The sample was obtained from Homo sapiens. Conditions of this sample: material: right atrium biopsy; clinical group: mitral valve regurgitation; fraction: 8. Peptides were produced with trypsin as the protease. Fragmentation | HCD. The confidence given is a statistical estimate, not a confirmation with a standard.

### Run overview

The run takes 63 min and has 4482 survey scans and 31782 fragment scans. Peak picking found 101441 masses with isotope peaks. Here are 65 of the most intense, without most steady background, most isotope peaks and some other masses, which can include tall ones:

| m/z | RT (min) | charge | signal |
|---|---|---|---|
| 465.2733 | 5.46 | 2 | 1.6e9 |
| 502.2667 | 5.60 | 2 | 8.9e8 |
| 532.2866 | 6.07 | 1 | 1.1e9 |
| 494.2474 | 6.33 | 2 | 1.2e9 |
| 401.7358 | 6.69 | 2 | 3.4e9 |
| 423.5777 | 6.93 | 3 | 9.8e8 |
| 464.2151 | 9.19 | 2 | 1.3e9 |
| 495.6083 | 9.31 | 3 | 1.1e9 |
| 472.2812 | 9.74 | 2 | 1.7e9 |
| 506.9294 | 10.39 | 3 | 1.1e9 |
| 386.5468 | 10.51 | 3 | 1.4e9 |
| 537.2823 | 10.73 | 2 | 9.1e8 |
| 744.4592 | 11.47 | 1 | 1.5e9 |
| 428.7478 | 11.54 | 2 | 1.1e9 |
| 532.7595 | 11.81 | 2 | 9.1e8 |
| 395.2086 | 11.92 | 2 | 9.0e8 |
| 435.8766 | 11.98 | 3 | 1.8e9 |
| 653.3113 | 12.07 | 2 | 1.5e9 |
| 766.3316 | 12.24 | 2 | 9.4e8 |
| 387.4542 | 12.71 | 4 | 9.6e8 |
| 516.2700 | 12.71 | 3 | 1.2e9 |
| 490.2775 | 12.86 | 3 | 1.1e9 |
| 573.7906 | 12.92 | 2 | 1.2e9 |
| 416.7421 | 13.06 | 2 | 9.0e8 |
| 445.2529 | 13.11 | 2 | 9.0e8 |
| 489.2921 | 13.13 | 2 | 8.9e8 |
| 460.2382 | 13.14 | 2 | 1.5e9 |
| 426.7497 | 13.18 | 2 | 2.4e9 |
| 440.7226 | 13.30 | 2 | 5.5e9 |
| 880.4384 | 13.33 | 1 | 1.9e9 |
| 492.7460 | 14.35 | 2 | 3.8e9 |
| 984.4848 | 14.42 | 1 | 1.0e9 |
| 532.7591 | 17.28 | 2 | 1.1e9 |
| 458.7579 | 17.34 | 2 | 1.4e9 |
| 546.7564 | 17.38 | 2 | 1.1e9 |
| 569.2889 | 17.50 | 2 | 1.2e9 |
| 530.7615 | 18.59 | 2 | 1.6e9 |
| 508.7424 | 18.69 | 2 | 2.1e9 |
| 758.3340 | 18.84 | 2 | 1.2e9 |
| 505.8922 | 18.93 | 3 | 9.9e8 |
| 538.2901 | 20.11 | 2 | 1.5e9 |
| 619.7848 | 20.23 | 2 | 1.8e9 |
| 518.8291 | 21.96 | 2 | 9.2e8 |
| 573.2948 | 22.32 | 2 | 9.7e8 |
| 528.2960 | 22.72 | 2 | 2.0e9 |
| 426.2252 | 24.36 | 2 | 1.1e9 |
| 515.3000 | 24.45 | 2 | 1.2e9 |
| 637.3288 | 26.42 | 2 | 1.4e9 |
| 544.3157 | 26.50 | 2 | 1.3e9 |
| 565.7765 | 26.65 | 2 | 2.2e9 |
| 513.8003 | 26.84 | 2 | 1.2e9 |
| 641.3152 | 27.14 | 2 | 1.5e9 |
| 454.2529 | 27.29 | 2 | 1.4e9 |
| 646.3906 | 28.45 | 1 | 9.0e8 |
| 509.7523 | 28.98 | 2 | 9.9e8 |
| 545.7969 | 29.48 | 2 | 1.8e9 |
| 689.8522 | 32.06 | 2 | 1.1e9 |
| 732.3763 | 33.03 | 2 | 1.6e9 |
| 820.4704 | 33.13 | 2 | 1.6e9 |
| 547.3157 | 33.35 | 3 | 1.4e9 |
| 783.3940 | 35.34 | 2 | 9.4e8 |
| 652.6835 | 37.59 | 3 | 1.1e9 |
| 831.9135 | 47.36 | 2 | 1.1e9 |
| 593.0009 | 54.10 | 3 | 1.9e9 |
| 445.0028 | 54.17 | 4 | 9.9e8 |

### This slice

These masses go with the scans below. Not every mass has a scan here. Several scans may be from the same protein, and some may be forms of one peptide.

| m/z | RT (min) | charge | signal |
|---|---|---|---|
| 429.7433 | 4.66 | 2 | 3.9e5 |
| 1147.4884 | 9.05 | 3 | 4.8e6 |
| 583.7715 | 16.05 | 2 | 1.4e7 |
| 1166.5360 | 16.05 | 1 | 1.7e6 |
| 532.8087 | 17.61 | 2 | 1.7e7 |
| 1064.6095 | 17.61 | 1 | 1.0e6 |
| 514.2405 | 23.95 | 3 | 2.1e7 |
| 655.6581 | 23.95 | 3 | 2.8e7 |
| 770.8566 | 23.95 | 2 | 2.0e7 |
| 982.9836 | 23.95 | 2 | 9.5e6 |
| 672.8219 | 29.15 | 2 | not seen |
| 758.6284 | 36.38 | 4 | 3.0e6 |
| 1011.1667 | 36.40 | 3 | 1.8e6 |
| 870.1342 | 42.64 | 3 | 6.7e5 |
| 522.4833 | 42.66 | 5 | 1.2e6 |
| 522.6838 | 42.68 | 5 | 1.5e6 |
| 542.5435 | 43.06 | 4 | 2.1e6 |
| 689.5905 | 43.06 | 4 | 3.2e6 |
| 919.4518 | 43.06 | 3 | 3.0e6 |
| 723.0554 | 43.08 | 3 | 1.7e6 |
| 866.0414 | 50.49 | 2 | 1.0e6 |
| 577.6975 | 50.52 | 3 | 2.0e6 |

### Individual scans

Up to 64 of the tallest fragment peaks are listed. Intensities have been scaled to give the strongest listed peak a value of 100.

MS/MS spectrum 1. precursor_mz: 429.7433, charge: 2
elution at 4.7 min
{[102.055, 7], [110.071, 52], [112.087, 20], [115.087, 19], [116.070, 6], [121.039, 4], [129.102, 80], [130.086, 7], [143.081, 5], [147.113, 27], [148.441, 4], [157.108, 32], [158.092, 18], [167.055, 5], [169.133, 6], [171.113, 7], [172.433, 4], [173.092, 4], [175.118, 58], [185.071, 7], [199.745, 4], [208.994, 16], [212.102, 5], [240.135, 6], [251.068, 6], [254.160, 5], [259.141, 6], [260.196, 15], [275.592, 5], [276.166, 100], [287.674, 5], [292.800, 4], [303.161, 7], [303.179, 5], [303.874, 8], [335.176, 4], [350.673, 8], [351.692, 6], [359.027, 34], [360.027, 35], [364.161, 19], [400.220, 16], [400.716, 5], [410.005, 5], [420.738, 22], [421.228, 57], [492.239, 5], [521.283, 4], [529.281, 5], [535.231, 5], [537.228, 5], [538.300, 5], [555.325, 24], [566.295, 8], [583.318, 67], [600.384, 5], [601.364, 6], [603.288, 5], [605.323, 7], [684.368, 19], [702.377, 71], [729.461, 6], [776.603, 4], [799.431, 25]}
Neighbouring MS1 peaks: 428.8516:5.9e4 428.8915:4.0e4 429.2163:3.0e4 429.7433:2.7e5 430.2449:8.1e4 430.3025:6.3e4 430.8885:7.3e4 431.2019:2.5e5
Potential peptides:
- RPISETR 98%
Source protein: Titin (TTN, Q8WZ42)
Labelled peaks: Imm-E at 102.055 | Imm-R-NH3 at 112.087 | y1-H2O at 157.108 | y1-NH3 at 158.092 | y1 at 175.118 | b2 at 254.160 | y2-NH3 at 259.141 | y2 at 276.166 | y6++ at 351.692 | prec-H2O++ at 420.738 | prec-NH3++ at 421.228 | y4 at 492.239 | a5 at 555.325 | b5-NH3 at 566.295 | b5 at 583.318 | y5 at 605.323 | b6 at 684.368 | y6 at 702.377

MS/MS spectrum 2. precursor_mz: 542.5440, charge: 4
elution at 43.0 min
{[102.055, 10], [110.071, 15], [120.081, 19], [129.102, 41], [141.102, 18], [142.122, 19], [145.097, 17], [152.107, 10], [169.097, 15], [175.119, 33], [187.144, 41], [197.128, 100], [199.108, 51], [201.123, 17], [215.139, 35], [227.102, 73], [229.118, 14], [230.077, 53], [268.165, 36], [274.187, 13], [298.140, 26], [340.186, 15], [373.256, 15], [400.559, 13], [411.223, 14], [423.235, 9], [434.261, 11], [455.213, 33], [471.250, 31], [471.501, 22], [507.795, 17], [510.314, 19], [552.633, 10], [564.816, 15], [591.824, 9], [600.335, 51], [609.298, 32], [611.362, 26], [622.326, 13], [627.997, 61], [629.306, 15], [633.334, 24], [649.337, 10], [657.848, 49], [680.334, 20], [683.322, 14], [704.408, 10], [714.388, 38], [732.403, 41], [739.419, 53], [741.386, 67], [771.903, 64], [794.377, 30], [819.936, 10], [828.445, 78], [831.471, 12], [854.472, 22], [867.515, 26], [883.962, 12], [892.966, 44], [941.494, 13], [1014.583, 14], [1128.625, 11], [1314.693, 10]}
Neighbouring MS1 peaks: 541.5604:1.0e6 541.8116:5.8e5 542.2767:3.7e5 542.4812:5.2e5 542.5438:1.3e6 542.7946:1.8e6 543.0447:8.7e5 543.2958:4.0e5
Potential peptides:
- LTAPELDIDANFKQTHVVR 99%
Source protein: Titin (TTN, Q8WZ42)
Labelled peaks: Imm-E at 102.055 | Imm-H at 110.071 | Imm-F at 120.081 | internal-AP-CO at 141.102 | internal-AP at 169.097 | y1 at 175.119 | a2 at 187.144 | b2-H2O at 197.128 | internal-PE-CO at 199.108 | internal-LD-CO at 201.123 | b2 at 215.139 | internal-PE at 227.102 | internal-LD at 229.118 | b3-H2O at 268.165 | y2 at 274.187 | internal-APE at 298.140 | internal-PEL at 340.186 | y3 at 373.256 | y10+++ at 400.559 | internal-APEL at 411.223 | y7++ at 434.261 | internal-PELD at 455.213 | y16++++ at 471.250 | y16++++ iso1 at 471.501 | y8++ at 507.795 | y4 at 510.314 | y14+++ at 552.633 | y9++ at 564.816 | y10-NH3++ at 591.824 | y10++ at 600.335 | y5 at 611.362 | y16+++ at 627.997 | y11-NH3++ at 649.337 | y11++ at 657.848 | internal-PELDID at 683.322 | y12++ at 714.388 | y6 at 739.419 | y13++ at 771.903 | y14-NH3++ at 819.936 | y14++ at 828.445 | y7 at 867.515 | y15-H2O++ at 883.962 | y15++ at 892.966 | y16++ at 941.494 | y8 at 1014.583 | y9 at 1128.625 | y11 at 1314.693
Probably mixed in: FRDTIVVNAGETFR, 3+, precursor 542.29. Ions: y3 at 423.235 | y5 at 609.298 | b5 at 633.334 | y6 at 680.334 | b6 at 732.403 | y7 at 794.377 | b7 at 831.471

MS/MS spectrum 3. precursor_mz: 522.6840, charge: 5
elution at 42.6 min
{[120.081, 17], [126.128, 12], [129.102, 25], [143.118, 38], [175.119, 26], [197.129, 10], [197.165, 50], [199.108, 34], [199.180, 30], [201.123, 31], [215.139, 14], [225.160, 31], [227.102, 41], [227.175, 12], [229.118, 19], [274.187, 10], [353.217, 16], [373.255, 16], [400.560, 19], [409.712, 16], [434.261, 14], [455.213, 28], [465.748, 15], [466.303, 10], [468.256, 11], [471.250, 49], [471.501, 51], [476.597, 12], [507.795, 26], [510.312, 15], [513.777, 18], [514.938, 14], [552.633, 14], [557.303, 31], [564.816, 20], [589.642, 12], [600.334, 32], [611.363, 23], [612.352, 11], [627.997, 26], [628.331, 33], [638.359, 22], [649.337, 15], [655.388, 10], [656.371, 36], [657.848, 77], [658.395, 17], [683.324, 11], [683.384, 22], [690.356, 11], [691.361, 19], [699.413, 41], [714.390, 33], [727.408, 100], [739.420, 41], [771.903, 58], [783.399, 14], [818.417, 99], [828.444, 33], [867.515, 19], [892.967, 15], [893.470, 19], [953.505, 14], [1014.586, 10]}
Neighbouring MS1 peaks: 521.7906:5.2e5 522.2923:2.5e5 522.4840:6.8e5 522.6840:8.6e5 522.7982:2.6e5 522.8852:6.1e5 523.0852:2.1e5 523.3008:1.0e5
Potential peptides:
- AVDRLTAPELDIDANFKQTHVVR as its M+1 isotope 99%
Source protein: Titin (TTN, Q8WZ42)
Labelled peaks: Imm-F at 120.081 | a2 at 143.118 | y1 at 175.119 | internal-LT-H2O at 197.129 | internal-PE-CO at 199.108 | internal-LD-CO at 201.123 | internal-LT at 215.139 | internal-PE at 227.102 | internal-LD at 229.118 | y2 at 274.187 | y3 at 373.255 | y10+++ at 400.560 | y7++ at 434.261 | internal-PELD at 455.213 | y12+++ at 476.597 | y8++ at 507.795 | y4 at 510.312 | y13+++ at 514.938 | y14+++ at 552.633 | y9++ at 564.816 | y10++ at 600.334 | y5 at 611.363 | y16+++ at 627.997 | y16+++ iso1 at 628.331 | b6-H2O at 638.359 | y11-NH3++ at 649.337 | b6 at 656.371 | y11++ at 657.848 | internal-PELDID at 683.324 | a7 at 699.413 | y12++ at 714.390 | b7 at 727.408 | y6 at 739.420 | y13++ at 771.903 | y14++ at 828.444 | y7 at 867.515 | y15++ at 892.967 | y15++ iso1 at 893.470 | b9 at 953.505 | y8 at 1014.586

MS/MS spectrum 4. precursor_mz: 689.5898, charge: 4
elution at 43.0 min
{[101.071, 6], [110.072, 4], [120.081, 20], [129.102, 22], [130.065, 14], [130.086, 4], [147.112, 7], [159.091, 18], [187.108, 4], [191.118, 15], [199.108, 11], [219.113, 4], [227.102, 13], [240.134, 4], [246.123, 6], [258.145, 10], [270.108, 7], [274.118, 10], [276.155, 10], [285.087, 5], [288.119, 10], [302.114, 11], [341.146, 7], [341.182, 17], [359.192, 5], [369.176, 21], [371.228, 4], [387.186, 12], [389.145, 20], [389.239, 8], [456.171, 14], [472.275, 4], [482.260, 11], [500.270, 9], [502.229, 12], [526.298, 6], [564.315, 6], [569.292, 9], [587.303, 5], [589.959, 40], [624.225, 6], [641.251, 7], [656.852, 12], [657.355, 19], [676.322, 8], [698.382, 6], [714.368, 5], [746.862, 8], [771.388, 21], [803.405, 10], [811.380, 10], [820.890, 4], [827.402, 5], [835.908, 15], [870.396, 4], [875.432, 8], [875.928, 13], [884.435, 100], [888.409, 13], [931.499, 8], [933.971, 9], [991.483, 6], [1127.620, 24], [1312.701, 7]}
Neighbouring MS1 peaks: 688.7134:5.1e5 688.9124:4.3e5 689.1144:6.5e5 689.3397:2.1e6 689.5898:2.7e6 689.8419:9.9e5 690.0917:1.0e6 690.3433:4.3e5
Potential peptides:
- ESAVLSWDVPENDGGAPVKNYHIEK as its M+1 isotope 99%
Source protein: Titin (TTN, Q8WZ42)
Labelled peaks: Imm-H at 110.072 | y1-H2O at 129.102 | y1-NH3 at 130.086 | y1 at 147.112 | Imm-W at 159.091 | internal-PE-CO at 199.108 | internal-PE at 227.102 | internal-SW-CO at 246.123 | y2-H2O at 258.145 | b3-H2O at 270.108 | internal-SW at 274.118 | y2 at 276.155 | b3 at 288.119 | internal-WD at 302.114 | internal-PEN at 341.146 | a4 at 359.192 | b4-H2O at 369.176 | y3-H2O at 371.228 | b4 at 387.186 | internal-SWD at 389.145 | y3 at 389.239 | internal-PEND at 456.171 | a5 at 472.275 | b5-H2O at 482.260 | b5 at 500.270 | internal-LSWD at 502.229 | y4 at 526.298 | y9++ at 564.315 | b6-H2O at 569.292 | b6 at 587.303 | y16+++ at 589.959 | y12++ at 656.852 | y12++ iso1 at 657.355 | y13++ at 714.368 | y14++ at 771.388 | y6 at 803.405 | y15-NH3++ at 827.402 | y15++ at 835.908 | b8-H2O at 870.396 | y16-H2O++ at 875.432 | y16-NH3++ at 875.928 | y16++ at 884.435 | b8 at 888.409 | y7 at 931.499 | y17++ at 933.971 | y18++ at 991.483 | y9 at 1127.620 | y12 at 1312.701

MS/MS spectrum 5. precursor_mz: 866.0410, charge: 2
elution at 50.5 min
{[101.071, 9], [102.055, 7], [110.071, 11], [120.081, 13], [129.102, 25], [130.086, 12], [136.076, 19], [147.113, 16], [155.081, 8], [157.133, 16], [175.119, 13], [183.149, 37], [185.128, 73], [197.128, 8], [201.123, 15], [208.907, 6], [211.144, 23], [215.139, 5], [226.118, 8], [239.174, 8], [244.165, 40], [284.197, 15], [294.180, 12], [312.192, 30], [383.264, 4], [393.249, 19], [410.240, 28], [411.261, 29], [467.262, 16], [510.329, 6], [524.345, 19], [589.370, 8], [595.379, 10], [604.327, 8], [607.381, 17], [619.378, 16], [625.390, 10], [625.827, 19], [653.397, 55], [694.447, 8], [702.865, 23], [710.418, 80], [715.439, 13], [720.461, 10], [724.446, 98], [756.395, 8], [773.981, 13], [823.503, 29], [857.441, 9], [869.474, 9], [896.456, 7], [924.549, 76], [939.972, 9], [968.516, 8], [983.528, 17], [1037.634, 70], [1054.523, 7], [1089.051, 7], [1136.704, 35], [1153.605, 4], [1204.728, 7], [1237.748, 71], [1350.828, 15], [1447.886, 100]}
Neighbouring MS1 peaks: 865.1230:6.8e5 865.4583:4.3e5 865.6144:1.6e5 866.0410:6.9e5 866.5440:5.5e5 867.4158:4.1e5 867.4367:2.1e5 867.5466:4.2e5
Potential peptides:
- IAVPITVITLGPPSKPK 99%
Source protein: Titin (TTN, Q8WZ42)
Labelled peaks: y1-H2O at 129.102 | y1-NH3 at 130.086 | y1 at 147.113 | internal-GP at 155.081 | a2 at 157.133 | internal-PI-CO at 183.149 | b2 at 185.128 | internal-VP at 197.128 | internal-TV at 201.123 | internal-PI at 211.144 | internal-IT at 215.139 | y2 at 244.165 | b3 at 284.197 | internal-PIT-H2O at 294.180 | internal-PIT at 312.192 | internal-PPSK at 410.240 | internal-VPIT at 411.261 | internal-PITVI at 524.345 | b6 at 595.379 | y12++ at 619.378 | internal-PITVIT at 625.390 | y6 at 653.397 | b7 at 694.447 | y7 at 710.418 | y14-H2O++ at 715.439 | y14++ at 724.446 | y15++ at 773.981 | y8 at 823.503 | y9 at 924.549 | y10 at 1037.634 | y11 at 1136.704 | y12 at 1237.748 | y13 at 1350.828 | y14 at 1447.886

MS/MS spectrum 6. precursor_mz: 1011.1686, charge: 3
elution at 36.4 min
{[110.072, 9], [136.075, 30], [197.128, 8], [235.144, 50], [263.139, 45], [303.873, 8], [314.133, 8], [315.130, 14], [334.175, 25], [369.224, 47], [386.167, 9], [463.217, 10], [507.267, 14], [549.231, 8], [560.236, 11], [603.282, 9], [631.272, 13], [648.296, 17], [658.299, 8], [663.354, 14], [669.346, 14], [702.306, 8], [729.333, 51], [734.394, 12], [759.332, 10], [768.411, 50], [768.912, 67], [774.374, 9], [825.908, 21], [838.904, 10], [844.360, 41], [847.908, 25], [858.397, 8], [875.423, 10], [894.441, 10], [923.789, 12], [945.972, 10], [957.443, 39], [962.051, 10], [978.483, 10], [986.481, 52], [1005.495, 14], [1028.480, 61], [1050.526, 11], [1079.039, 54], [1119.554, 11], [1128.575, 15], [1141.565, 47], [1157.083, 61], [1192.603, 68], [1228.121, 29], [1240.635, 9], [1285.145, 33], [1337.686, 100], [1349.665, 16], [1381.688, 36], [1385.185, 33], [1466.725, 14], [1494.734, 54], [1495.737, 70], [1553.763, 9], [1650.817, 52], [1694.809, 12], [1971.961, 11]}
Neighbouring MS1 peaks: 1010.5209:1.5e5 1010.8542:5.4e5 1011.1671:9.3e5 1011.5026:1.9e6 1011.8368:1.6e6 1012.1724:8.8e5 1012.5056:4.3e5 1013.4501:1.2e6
Potential peptides:
- VYAENAAGVGKPSHPSEPVLAIDAC[Carbamidomethyl]EPPR 99%
Source protein: Titin (TTN, Q8WZ42)
Labelled peaks: Imm-H at 110.072 | Imm-Y at 136.075 | internal-PV at 197.128 | a2 at 235.144 | b2 at 263.139 | internal-PSE at 314.133 | internal-AEN at 315.130 | b3 at 334.175 | y3 at 369.224 | internal-AENA at 386.167 | b4 at 463.217 | b5-NH3 at 560.236 | b6-NH3 at 631.272 | b6 at 648.296 | y5 at 658.299 | y12++ at 669.346 | b7-NH3 at 702.306 | y6 at 729.333 | b8-NH3 at 759.332 | y15++ at 825.908 | b17-H2O++ at 838.904 | y7 at 844.360 | b17++ at 847.908 | b9-NH3 at 858.397 | b9 at 875.423 | y16++ at 894.441 | y27+++ at 923.789 | b19++ at 945.972 | y8 at 957.443 | y18++ at 986.481 | prec-NH3+++ at 1005.495 | y9 at 1028.480 | y19++ at 1050.526 | y20++ at 1079.039 | y21++ at 1128.575 | y10 at 1141.565 | y22++ at 1157.083 | y23++ at 1192.603 | y24++ at 1228.121 | y11 at 1240.635 | y25++ at 1285.145 | y12 at 1337.686 | y26++ at 1349.665 | b14 at 1381.688 | y27++ at 1385.185 | y13 at 1466.725 | y14 at 1553.763 | y15 at 1650.817 | b17 at 1694.809 | y18 at 1971.961

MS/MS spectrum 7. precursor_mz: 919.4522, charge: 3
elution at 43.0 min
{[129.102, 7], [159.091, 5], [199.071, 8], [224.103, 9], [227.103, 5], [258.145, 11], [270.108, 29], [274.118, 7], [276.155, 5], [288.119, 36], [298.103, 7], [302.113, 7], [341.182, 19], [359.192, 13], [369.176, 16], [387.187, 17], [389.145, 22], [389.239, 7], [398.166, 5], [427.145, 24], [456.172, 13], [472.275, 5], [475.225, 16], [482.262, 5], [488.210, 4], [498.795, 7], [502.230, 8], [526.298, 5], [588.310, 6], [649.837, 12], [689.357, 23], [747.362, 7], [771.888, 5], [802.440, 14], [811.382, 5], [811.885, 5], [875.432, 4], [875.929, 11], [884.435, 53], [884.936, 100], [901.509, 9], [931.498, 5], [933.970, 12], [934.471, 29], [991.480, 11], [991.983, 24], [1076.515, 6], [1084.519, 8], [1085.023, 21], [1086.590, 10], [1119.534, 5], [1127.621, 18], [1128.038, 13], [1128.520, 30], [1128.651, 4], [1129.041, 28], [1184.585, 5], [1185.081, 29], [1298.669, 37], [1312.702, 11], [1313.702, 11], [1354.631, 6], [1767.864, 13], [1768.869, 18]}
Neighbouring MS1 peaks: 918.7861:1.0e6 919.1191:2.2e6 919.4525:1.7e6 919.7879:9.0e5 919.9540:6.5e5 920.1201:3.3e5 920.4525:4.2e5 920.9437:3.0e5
Potential peptides:
- ESAVLSWDVPENDGGAPVKNYHIEK as its M+2 isotope 99%
Source protein: Titin (TTN, Q8WZ42)
Labelled peaks: y1-H2O at 129.102 | Imm-W at 159.091 | b2-H2O at 199.071 | y2-H2O at 258.145 | b3-H2O at 270.108 | y2 at 276.155 | b3 at 288.119 | a4 at 359.192 | b4-H2O at 369.176 | b4 at 387.187 | internal-SWD at 389.145 | y3 at 389.239 | internal-PEND at 456.172 | b5-H2O at 482.262 | internal-SWDV at 488.210 | internal-LSWD at 502.230 | y4 at 526.298 | y5 at 689.357 | y16-H2O++ at 875.432 | y16-NH3++ at 875.929 | y16++ at 884.435 | y16++ iso1 at 884.936 | y7 at 931.498 | y17++ at 933.970 | y17++ iso1 at 934.471 | y18++ at 991.480 | y18++ iso1 at 991.983 | y20-NH3++ at 1119.534 | y9 at 1127.621 | y20++ at 1128.038 | y21++ at 1184.585 | y21++ iso1 at 1185.081 | y12 at 1312.702 | y12 iso1 at 1313.702 | y16 at 1767.864 | y16 iso1 at 1768.869

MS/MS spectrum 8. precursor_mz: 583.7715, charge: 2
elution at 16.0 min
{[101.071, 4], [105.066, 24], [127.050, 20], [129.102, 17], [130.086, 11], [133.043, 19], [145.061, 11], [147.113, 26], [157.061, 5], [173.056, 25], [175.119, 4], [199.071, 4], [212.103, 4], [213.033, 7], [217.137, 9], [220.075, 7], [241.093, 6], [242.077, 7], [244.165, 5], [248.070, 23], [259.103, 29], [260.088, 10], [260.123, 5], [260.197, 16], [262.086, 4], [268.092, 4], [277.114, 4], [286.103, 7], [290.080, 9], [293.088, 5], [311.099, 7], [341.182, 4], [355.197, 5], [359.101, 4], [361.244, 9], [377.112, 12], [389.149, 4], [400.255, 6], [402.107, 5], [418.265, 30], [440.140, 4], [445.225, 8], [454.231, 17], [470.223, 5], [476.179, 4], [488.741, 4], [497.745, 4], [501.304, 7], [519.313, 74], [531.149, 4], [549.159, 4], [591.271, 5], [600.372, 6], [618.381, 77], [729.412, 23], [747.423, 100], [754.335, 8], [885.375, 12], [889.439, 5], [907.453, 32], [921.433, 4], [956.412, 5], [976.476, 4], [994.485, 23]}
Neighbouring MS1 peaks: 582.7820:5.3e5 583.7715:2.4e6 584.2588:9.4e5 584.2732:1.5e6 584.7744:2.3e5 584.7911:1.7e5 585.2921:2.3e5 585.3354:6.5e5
Potential peptides:
- GDSC[Carbamidomethyl]EVTGTIK 99%
Source protein: Titin (TTN, Q8WZ42)
Labelled peaks: y1-H2O at 129.102 | y1-NH3 at 130.086 | Imm-C(cam) at 133.043 | a2 at 145.061 | y1 at 147.113 | b2 at 173.056 | internal-SC[Carbamidomethyl]-CO at 220.075 | b3-H2O at 242.077 | internal-SC[Carbamidomethyl] at 248.070 | b3 at 260.088 | internal-TGT at 260.123 | y2 at 260.197 | internal-C[Carbamidomethyl]E-CO at 262.086 | internal-C[Carbamidomethyl]E at 290.080 | internal-SC[Carbamidomethyl]E-H2O at 359.101 | y3 at 361.244 | internal-SC[Carbamidomethyl]E at 377.112 | internal-C[Carbamidomethyl]EV at 389.149 | y4-H2O at 400.255 | b4-H2O at 402.107 | y4 at 418.265 | y8-H2O++ at 445.225 | y8++ at 454.231 | internal-SC[Carbamidomethyl]EV at 476.179 | y9-H2O++ at 488.741 | y9++ at 497.745 | y5-H2O at 501.304 | y5 at 519.313 | b5-H2O at 531.149 | b5 at 549.159 | y6-H2O at 600.372 | y6 at 618.381 | y7-H2O at 729.412 | y7 at 747.423 | y8-H2O at 889.439 | y8 at 907.453 | y9-H2O at 976.476 | y9 at 994.485
Probably mixed in: NPAMYSEEAR, 2+, precursor 584.26. Ions: y1 at 175.119 | b2 at 212.103 | y5 at 591.271 | y6 at 754.335 | y7 at 885.375 | y8 at 956.412

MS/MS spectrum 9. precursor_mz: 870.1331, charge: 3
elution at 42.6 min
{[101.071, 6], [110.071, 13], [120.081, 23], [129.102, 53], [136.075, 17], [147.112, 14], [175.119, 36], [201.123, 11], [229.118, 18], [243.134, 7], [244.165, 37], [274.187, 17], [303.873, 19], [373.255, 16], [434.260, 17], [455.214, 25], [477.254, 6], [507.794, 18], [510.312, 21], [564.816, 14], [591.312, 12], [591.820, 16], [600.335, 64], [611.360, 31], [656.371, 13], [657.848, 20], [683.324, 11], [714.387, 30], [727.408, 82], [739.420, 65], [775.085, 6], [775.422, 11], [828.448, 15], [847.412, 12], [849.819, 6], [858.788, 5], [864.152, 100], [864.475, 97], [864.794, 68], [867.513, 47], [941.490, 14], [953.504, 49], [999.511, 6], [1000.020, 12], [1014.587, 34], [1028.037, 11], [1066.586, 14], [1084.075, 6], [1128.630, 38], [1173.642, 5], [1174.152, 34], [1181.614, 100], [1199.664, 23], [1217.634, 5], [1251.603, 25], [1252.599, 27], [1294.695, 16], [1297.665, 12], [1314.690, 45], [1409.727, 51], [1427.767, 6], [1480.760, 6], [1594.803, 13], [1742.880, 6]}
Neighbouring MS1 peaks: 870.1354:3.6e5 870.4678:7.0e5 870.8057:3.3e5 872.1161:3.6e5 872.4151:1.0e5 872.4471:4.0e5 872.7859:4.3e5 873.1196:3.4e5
Relative to scan 2, this peptide measures about 441.23 Da heavier. The peaks in common include scan 2's y9, y9++, y10++, y11, y11++, y12++, y14++ and y16++. Shifted by that mass, divided by the ion's charge: that scan's b2 to 656.371 (b6 here), y16+++ to 775.085 (y20+++ here).
Potential peptides:
- AVDRLTAPELDIDANFKQTHVVR 99%
Source protein: Titin (TTN, Q8WZ42)
Labelled peaks: Imm-Q at 101.071 | Imm-H at 110.071 | Imm-F at 120.081 | y1 at 175.119 | internal-LD-CO at 201.123 | internal-LD at 229.118 | internal-EL at 243.134 | y2 at 274.187 | y3 at 373.255 | y7++ at 434.260 | internal-PELD at 455.214 | b9++ at 477.254 | y8++ at 507.794 | y4 at 510.312 | y9++ at 564.816 | b11++ at 591.312 | y10-NH3++ at 591.820 | y10++ at 600.335 | y5 at 611.360 | b6 at 656.371 | y11++ at 657.848 | internal-PELDID at 683.324 | y12++ at 714.387 | b7 at 727.408 | y6 at 739.420 | y20+++ at 775.085 | y20+++ iso1 at 775.422 | y14++ at 828.448 | y7 at 867.513 | y16++ at 941.490 | b9 at 953.504 | b18++ at 999.511 | b18++ iso1 at 1000.020 | y8 at 1014.587 | b10 at 1066.586 | y19++ at 1084.075 | y9 at 1128.630 | b11 at 1181.614 | y10 at 1199.664 | b22++ at 1217.634 | b12 at 1294.695 | y11-NH3 at 1297.665 | y11 at 1314.690 | b13 at 1409.727 | y12 at 1427.767 | b14 at 1480.760 | b15 at 1594.803

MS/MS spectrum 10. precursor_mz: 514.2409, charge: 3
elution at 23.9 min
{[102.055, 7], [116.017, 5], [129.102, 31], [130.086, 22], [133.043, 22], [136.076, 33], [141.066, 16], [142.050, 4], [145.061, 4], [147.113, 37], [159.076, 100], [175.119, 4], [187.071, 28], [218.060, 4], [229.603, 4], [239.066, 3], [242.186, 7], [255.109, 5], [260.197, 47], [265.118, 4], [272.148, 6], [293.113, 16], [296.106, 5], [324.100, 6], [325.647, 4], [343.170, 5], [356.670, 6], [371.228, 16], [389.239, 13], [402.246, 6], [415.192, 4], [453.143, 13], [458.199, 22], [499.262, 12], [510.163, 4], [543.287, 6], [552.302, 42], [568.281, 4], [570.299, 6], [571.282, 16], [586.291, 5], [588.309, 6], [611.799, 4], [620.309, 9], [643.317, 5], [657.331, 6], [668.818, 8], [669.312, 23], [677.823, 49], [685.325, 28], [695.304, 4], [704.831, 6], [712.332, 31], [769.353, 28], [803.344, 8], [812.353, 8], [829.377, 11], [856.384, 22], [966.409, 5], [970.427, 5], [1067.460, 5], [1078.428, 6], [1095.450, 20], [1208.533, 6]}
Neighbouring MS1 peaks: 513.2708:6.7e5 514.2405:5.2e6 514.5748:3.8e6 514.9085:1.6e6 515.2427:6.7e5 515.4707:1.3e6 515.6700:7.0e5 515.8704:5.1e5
Potential peptides:
- DADRLNSGC[Carbamidomethyl]YELK 99%
Source protein: Titin (TTN, Q8WZ42)
Labelled peaks: Imm-E at 102.055 | y1-H2O at 129.102 | y1-NH3 at 130.086 | Imm-C(cam) at 133.043 | Imm-Y at 136.076 | internal-SG at 145.061 | y1 at 147.113 | a2 at 159.076 | b2 at 187.071 | internal-GC[Carbamidomethyl] at 218.060 | b4++ at 229.603 | y2-H2O at 242.186 | y2 at 260.197 | internal-YE-CO at 265.118 | internal-YE at 293.113 | internal-C[Carbamidomethyl]Y-CO at 296.106 | internal-C[Carbamidomethyl]Y at 324.100 | b6++ at 343.170 | y5++ at 356.670 | y3-H2O at 371.228 | y3 at 389.239 | b8++ at 415.192 | internal-C[Carbamidomethyl]YE at 453.143 | b4 at 458.199 | internal-DRLN at 499.262 | internal-GC[Carbamidomethyl]YE at 510.163 | a5 at 543.287 | y4 at 552.302 | b5 at 571.282 | y10-NH3++ at 611.799 | y10++ at 620.309 | a6 at 657.331 | y11-H2O++ at 668.818 | y11-NH3++ at 669.312 | y11++ at 677.823 | b6 at 685.325 | y5-NH3 at 695.304 | y12-NH3++ at 704.831 | y5 at 712.332 | y6 at 769.353 | b8-NH3 at 812.353 | b8 at 829.377 | y7 at 856.384 | y8 at 970.427

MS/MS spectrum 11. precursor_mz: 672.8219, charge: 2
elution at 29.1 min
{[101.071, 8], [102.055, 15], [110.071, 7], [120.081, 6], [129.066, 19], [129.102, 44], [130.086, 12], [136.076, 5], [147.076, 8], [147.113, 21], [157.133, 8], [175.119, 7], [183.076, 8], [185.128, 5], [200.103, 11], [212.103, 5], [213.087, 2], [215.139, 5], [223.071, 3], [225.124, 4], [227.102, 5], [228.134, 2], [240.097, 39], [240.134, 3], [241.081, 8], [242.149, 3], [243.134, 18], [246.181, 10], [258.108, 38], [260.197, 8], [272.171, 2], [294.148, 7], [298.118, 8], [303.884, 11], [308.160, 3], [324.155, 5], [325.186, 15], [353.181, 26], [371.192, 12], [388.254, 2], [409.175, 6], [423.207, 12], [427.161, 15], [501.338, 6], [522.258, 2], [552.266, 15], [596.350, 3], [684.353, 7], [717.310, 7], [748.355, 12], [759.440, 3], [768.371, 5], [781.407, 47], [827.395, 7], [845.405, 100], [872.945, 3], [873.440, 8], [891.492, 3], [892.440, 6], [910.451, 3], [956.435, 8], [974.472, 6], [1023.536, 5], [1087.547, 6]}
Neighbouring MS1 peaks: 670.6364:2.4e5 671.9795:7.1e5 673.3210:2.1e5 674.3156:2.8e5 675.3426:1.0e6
Potential peptides:
- EQLEPPEIDM[Oxidation]K 99%
Source protein: Titin (TTN, Q8WZ42)
Labelled peaks: Imm-Q at 101.071 | a1 at 102.055 | y1-H2O at 129.102 | y1-NH3 at 130.086 | y1 at 147.113 | internal-LE-CO at 215.139 | internal-LE-H2O at 225.124 | internal-EP at 227.102 | b2-H2O at 240.097 | b2-NH3 at 241.081 | internal-QL at 242.149 | internal-LE at 243.134 | b2 at 258.108 | y2 at 294.148 | internal-EPP at 324.155 | b3-H2O at 353.181 | b3 at 371.192 | y3 at 409.175 | y7++ at 423.207 | y4 at 522.258 | internal-PPEID at 552.266 | y6-CH4SO at 684.353 | y6 at 748.355 | y7-CH4SO at 781.407 | y7-H2O at 827.395 | y7 at 845.405 | y8-CH4SO at 910.451 | y8-H2O at 956.435 | y9-CH4SO at 1023.536

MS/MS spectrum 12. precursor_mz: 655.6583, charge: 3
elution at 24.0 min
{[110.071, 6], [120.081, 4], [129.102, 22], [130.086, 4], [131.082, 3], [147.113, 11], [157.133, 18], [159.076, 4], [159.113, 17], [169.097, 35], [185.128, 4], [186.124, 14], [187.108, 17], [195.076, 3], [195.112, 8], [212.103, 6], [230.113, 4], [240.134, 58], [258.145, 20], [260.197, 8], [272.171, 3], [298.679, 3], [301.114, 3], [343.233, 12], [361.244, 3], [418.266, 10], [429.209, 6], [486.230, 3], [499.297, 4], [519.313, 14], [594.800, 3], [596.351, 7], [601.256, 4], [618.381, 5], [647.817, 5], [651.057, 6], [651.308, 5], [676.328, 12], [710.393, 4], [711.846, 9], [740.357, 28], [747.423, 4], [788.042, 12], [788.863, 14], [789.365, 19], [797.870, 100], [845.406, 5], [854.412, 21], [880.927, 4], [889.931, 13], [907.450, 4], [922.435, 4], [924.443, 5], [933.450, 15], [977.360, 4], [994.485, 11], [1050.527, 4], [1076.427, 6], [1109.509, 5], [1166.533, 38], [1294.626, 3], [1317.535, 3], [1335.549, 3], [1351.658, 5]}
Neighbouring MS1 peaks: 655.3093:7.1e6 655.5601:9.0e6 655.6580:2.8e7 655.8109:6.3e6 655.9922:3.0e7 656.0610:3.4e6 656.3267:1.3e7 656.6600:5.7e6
Compared with scan 8, this peptide measures about 798.42 Da heavier. Shared peaks include scan 8's y2, y3, y4, y5, y6, y7, y8 and y9.
Potential peptides:
- VSAIN[Deamidated]GAGKGDSC[Carbamidomethyl]EVTGTIK 99%
Source protein: Titin (TTN, Q8WZ42)
Labelled peaks: y1-H2O at 129.102 | y1-NH3 at 130.086 | internal-SA-CO at 131.082 | y1 at 147.113 | internal-AI-CO at 157.133 | internal-SA at 159.076 | a2 at 159.113 | b2-H2O at 169.097 | internal-AI at 185.128 | internal-GK at 186.124 | b2 at 187.108 | b3-H2O at 240.134 | b3 at 258.145 | y2 at 260.197 | internal-N[Deamidated]GAG at 301.114 | y3-H2O at 343.233 | y3 at 361.244 | y4 at 418.266 | y5 at 519.313 | b13-NH3++ at 601.256 | y6 at 618.381 | y12++ at 647.817 | y13++ at 676.328 | y14++ at 711.846 | y15++ at 740.357 | y7 at 747.423 | y16-H2O++ at 788.863 | y16-NH3++ at 789.365 | y16++ at 797.870 | y17-H2O++ at 845.406 | y17++ at 854.412 | y18-H2O++ at 880.927 | y18++ at 889.931 | y8 at 907.450 | y19-H2O++ at 924.443 | y19++ at 933.450 | y9 at 994.485 | y10 at 1109.509 | y11 at 1166.533 | y12 at 1294.626 | y13 at 1351.658

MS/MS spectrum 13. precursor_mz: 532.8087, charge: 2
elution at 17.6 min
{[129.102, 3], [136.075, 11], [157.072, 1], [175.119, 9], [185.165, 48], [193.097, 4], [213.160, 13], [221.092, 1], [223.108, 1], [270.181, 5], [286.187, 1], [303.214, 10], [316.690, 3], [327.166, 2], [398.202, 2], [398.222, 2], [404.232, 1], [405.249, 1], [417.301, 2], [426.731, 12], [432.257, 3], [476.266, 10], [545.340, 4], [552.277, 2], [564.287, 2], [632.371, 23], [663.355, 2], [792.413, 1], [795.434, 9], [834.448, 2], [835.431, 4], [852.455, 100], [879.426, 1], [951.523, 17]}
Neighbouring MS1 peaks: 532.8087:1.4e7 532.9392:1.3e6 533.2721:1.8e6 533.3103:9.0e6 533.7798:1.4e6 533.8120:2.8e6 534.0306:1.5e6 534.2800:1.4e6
Potential peptides:
- IVGYSIEKR 99%
Source protein: Titin (TTN, Q8WZ42)
Labelled peaks: Imm-Y at 136.075 | y1 at 175.119 | a2 at 185.165 | internal-GY-CO at 193.097 | b2 at 213.160 | internal-GY at 221.092 | b3 at 270.181 | y2-NH3 at 286.187 | y2 at 303.214 | y5++ at 316.690 | y6++ at 398.222 | y7++ at 426.731 | y3 at 432.257 | y8++ at 476.266 | y4 at 545.340 | y5 at 632.371 | y6 at 795.434 | y7-H2O at 834.448 | y7-NH3 at 835.431 | y7 at 852.455 | y8 at 951.523

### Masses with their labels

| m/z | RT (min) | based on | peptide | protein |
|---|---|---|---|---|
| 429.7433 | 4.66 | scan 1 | RPISETR | TTN |
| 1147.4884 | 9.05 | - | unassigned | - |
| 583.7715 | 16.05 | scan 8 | GDSC[Carbamidomethyl]EVTGTIK | TTN |
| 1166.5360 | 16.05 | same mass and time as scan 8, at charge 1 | GDSC[Carbamidomethyl]EVTGTIK | TTN |
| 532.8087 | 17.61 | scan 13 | IVGYSIEKR | TTN |
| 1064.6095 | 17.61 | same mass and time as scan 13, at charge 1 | IVGYSIEKR | TTN |
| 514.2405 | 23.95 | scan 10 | DADRLNSGC[Carbamidomethyl]YELK | TTN |
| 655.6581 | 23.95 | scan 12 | VSAIN[Deamidated]GAGKGDSC[Carbamidomethyl]EVTGTIK | TTN |
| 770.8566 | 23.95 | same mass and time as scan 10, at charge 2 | DADRLNSGC[Carbamidomethyl]YELK | TTN |
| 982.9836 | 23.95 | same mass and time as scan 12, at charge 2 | VSAIN[Deamidated]GAGKGDSC[Carbamidomethyl]EVTGTIK | TTN |
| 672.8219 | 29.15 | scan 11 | EQLEPPEIDM[Oxidation]K | TTN |
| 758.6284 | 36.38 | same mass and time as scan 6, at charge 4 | VYAENAAGVGKPSHPSEPVLAIDAC[Carbamidomethyl]EPPR | TTN |
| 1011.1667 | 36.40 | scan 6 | VYAENAAGVGKPSHPSEPVLAIDAC[Carbamidomethyl]EPPR | TTN |
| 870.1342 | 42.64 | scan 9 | AVDRLTAPELDIDANFKQTHVVR | TTN |
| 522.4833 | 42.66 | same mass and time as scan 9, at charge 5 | AVDRLTAPELDIDANFKQTHVVR | TTN |
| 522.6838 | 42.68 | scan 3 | AVDRLTAPELDIDANFKQTHVVR as its M+1 isotope | TTN |
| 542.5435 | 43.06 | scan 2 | LTAPELDIDANFKQTHVVR | TTN |
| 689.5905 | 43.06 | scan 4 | ESAVLSWDVPENDGGAPVKNYHIEK as its M+1 isotope | TTN |
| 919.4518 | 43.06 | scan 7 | ESAVLSWDVPENDGGAPVKNYHIEK as its M+2 isotope | TTN |
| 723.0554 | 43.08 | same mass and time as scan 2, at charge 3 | LTAPELDIDANFKQTHVVR | TTN |
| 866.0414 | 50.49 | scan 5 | IAVPITVITLGPPSKPK | TTN |
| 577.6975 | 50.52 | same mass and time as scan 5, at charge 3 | IAVPITVITLGPPSKPK | TTN |

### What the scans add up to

- Scans 1, 2, 3, 4, 5, 6, 7, 8, 9, 10, 11, 12 and 13: 11 peptides of Titin (TTN, Q8WZ42). These scans cover residues 27219-27243, 27396-27406, 27671-27699, 27861-27873, 28572-28588, 28813-28821, 29132-29138 and 29255-29297 of its 34350 residues.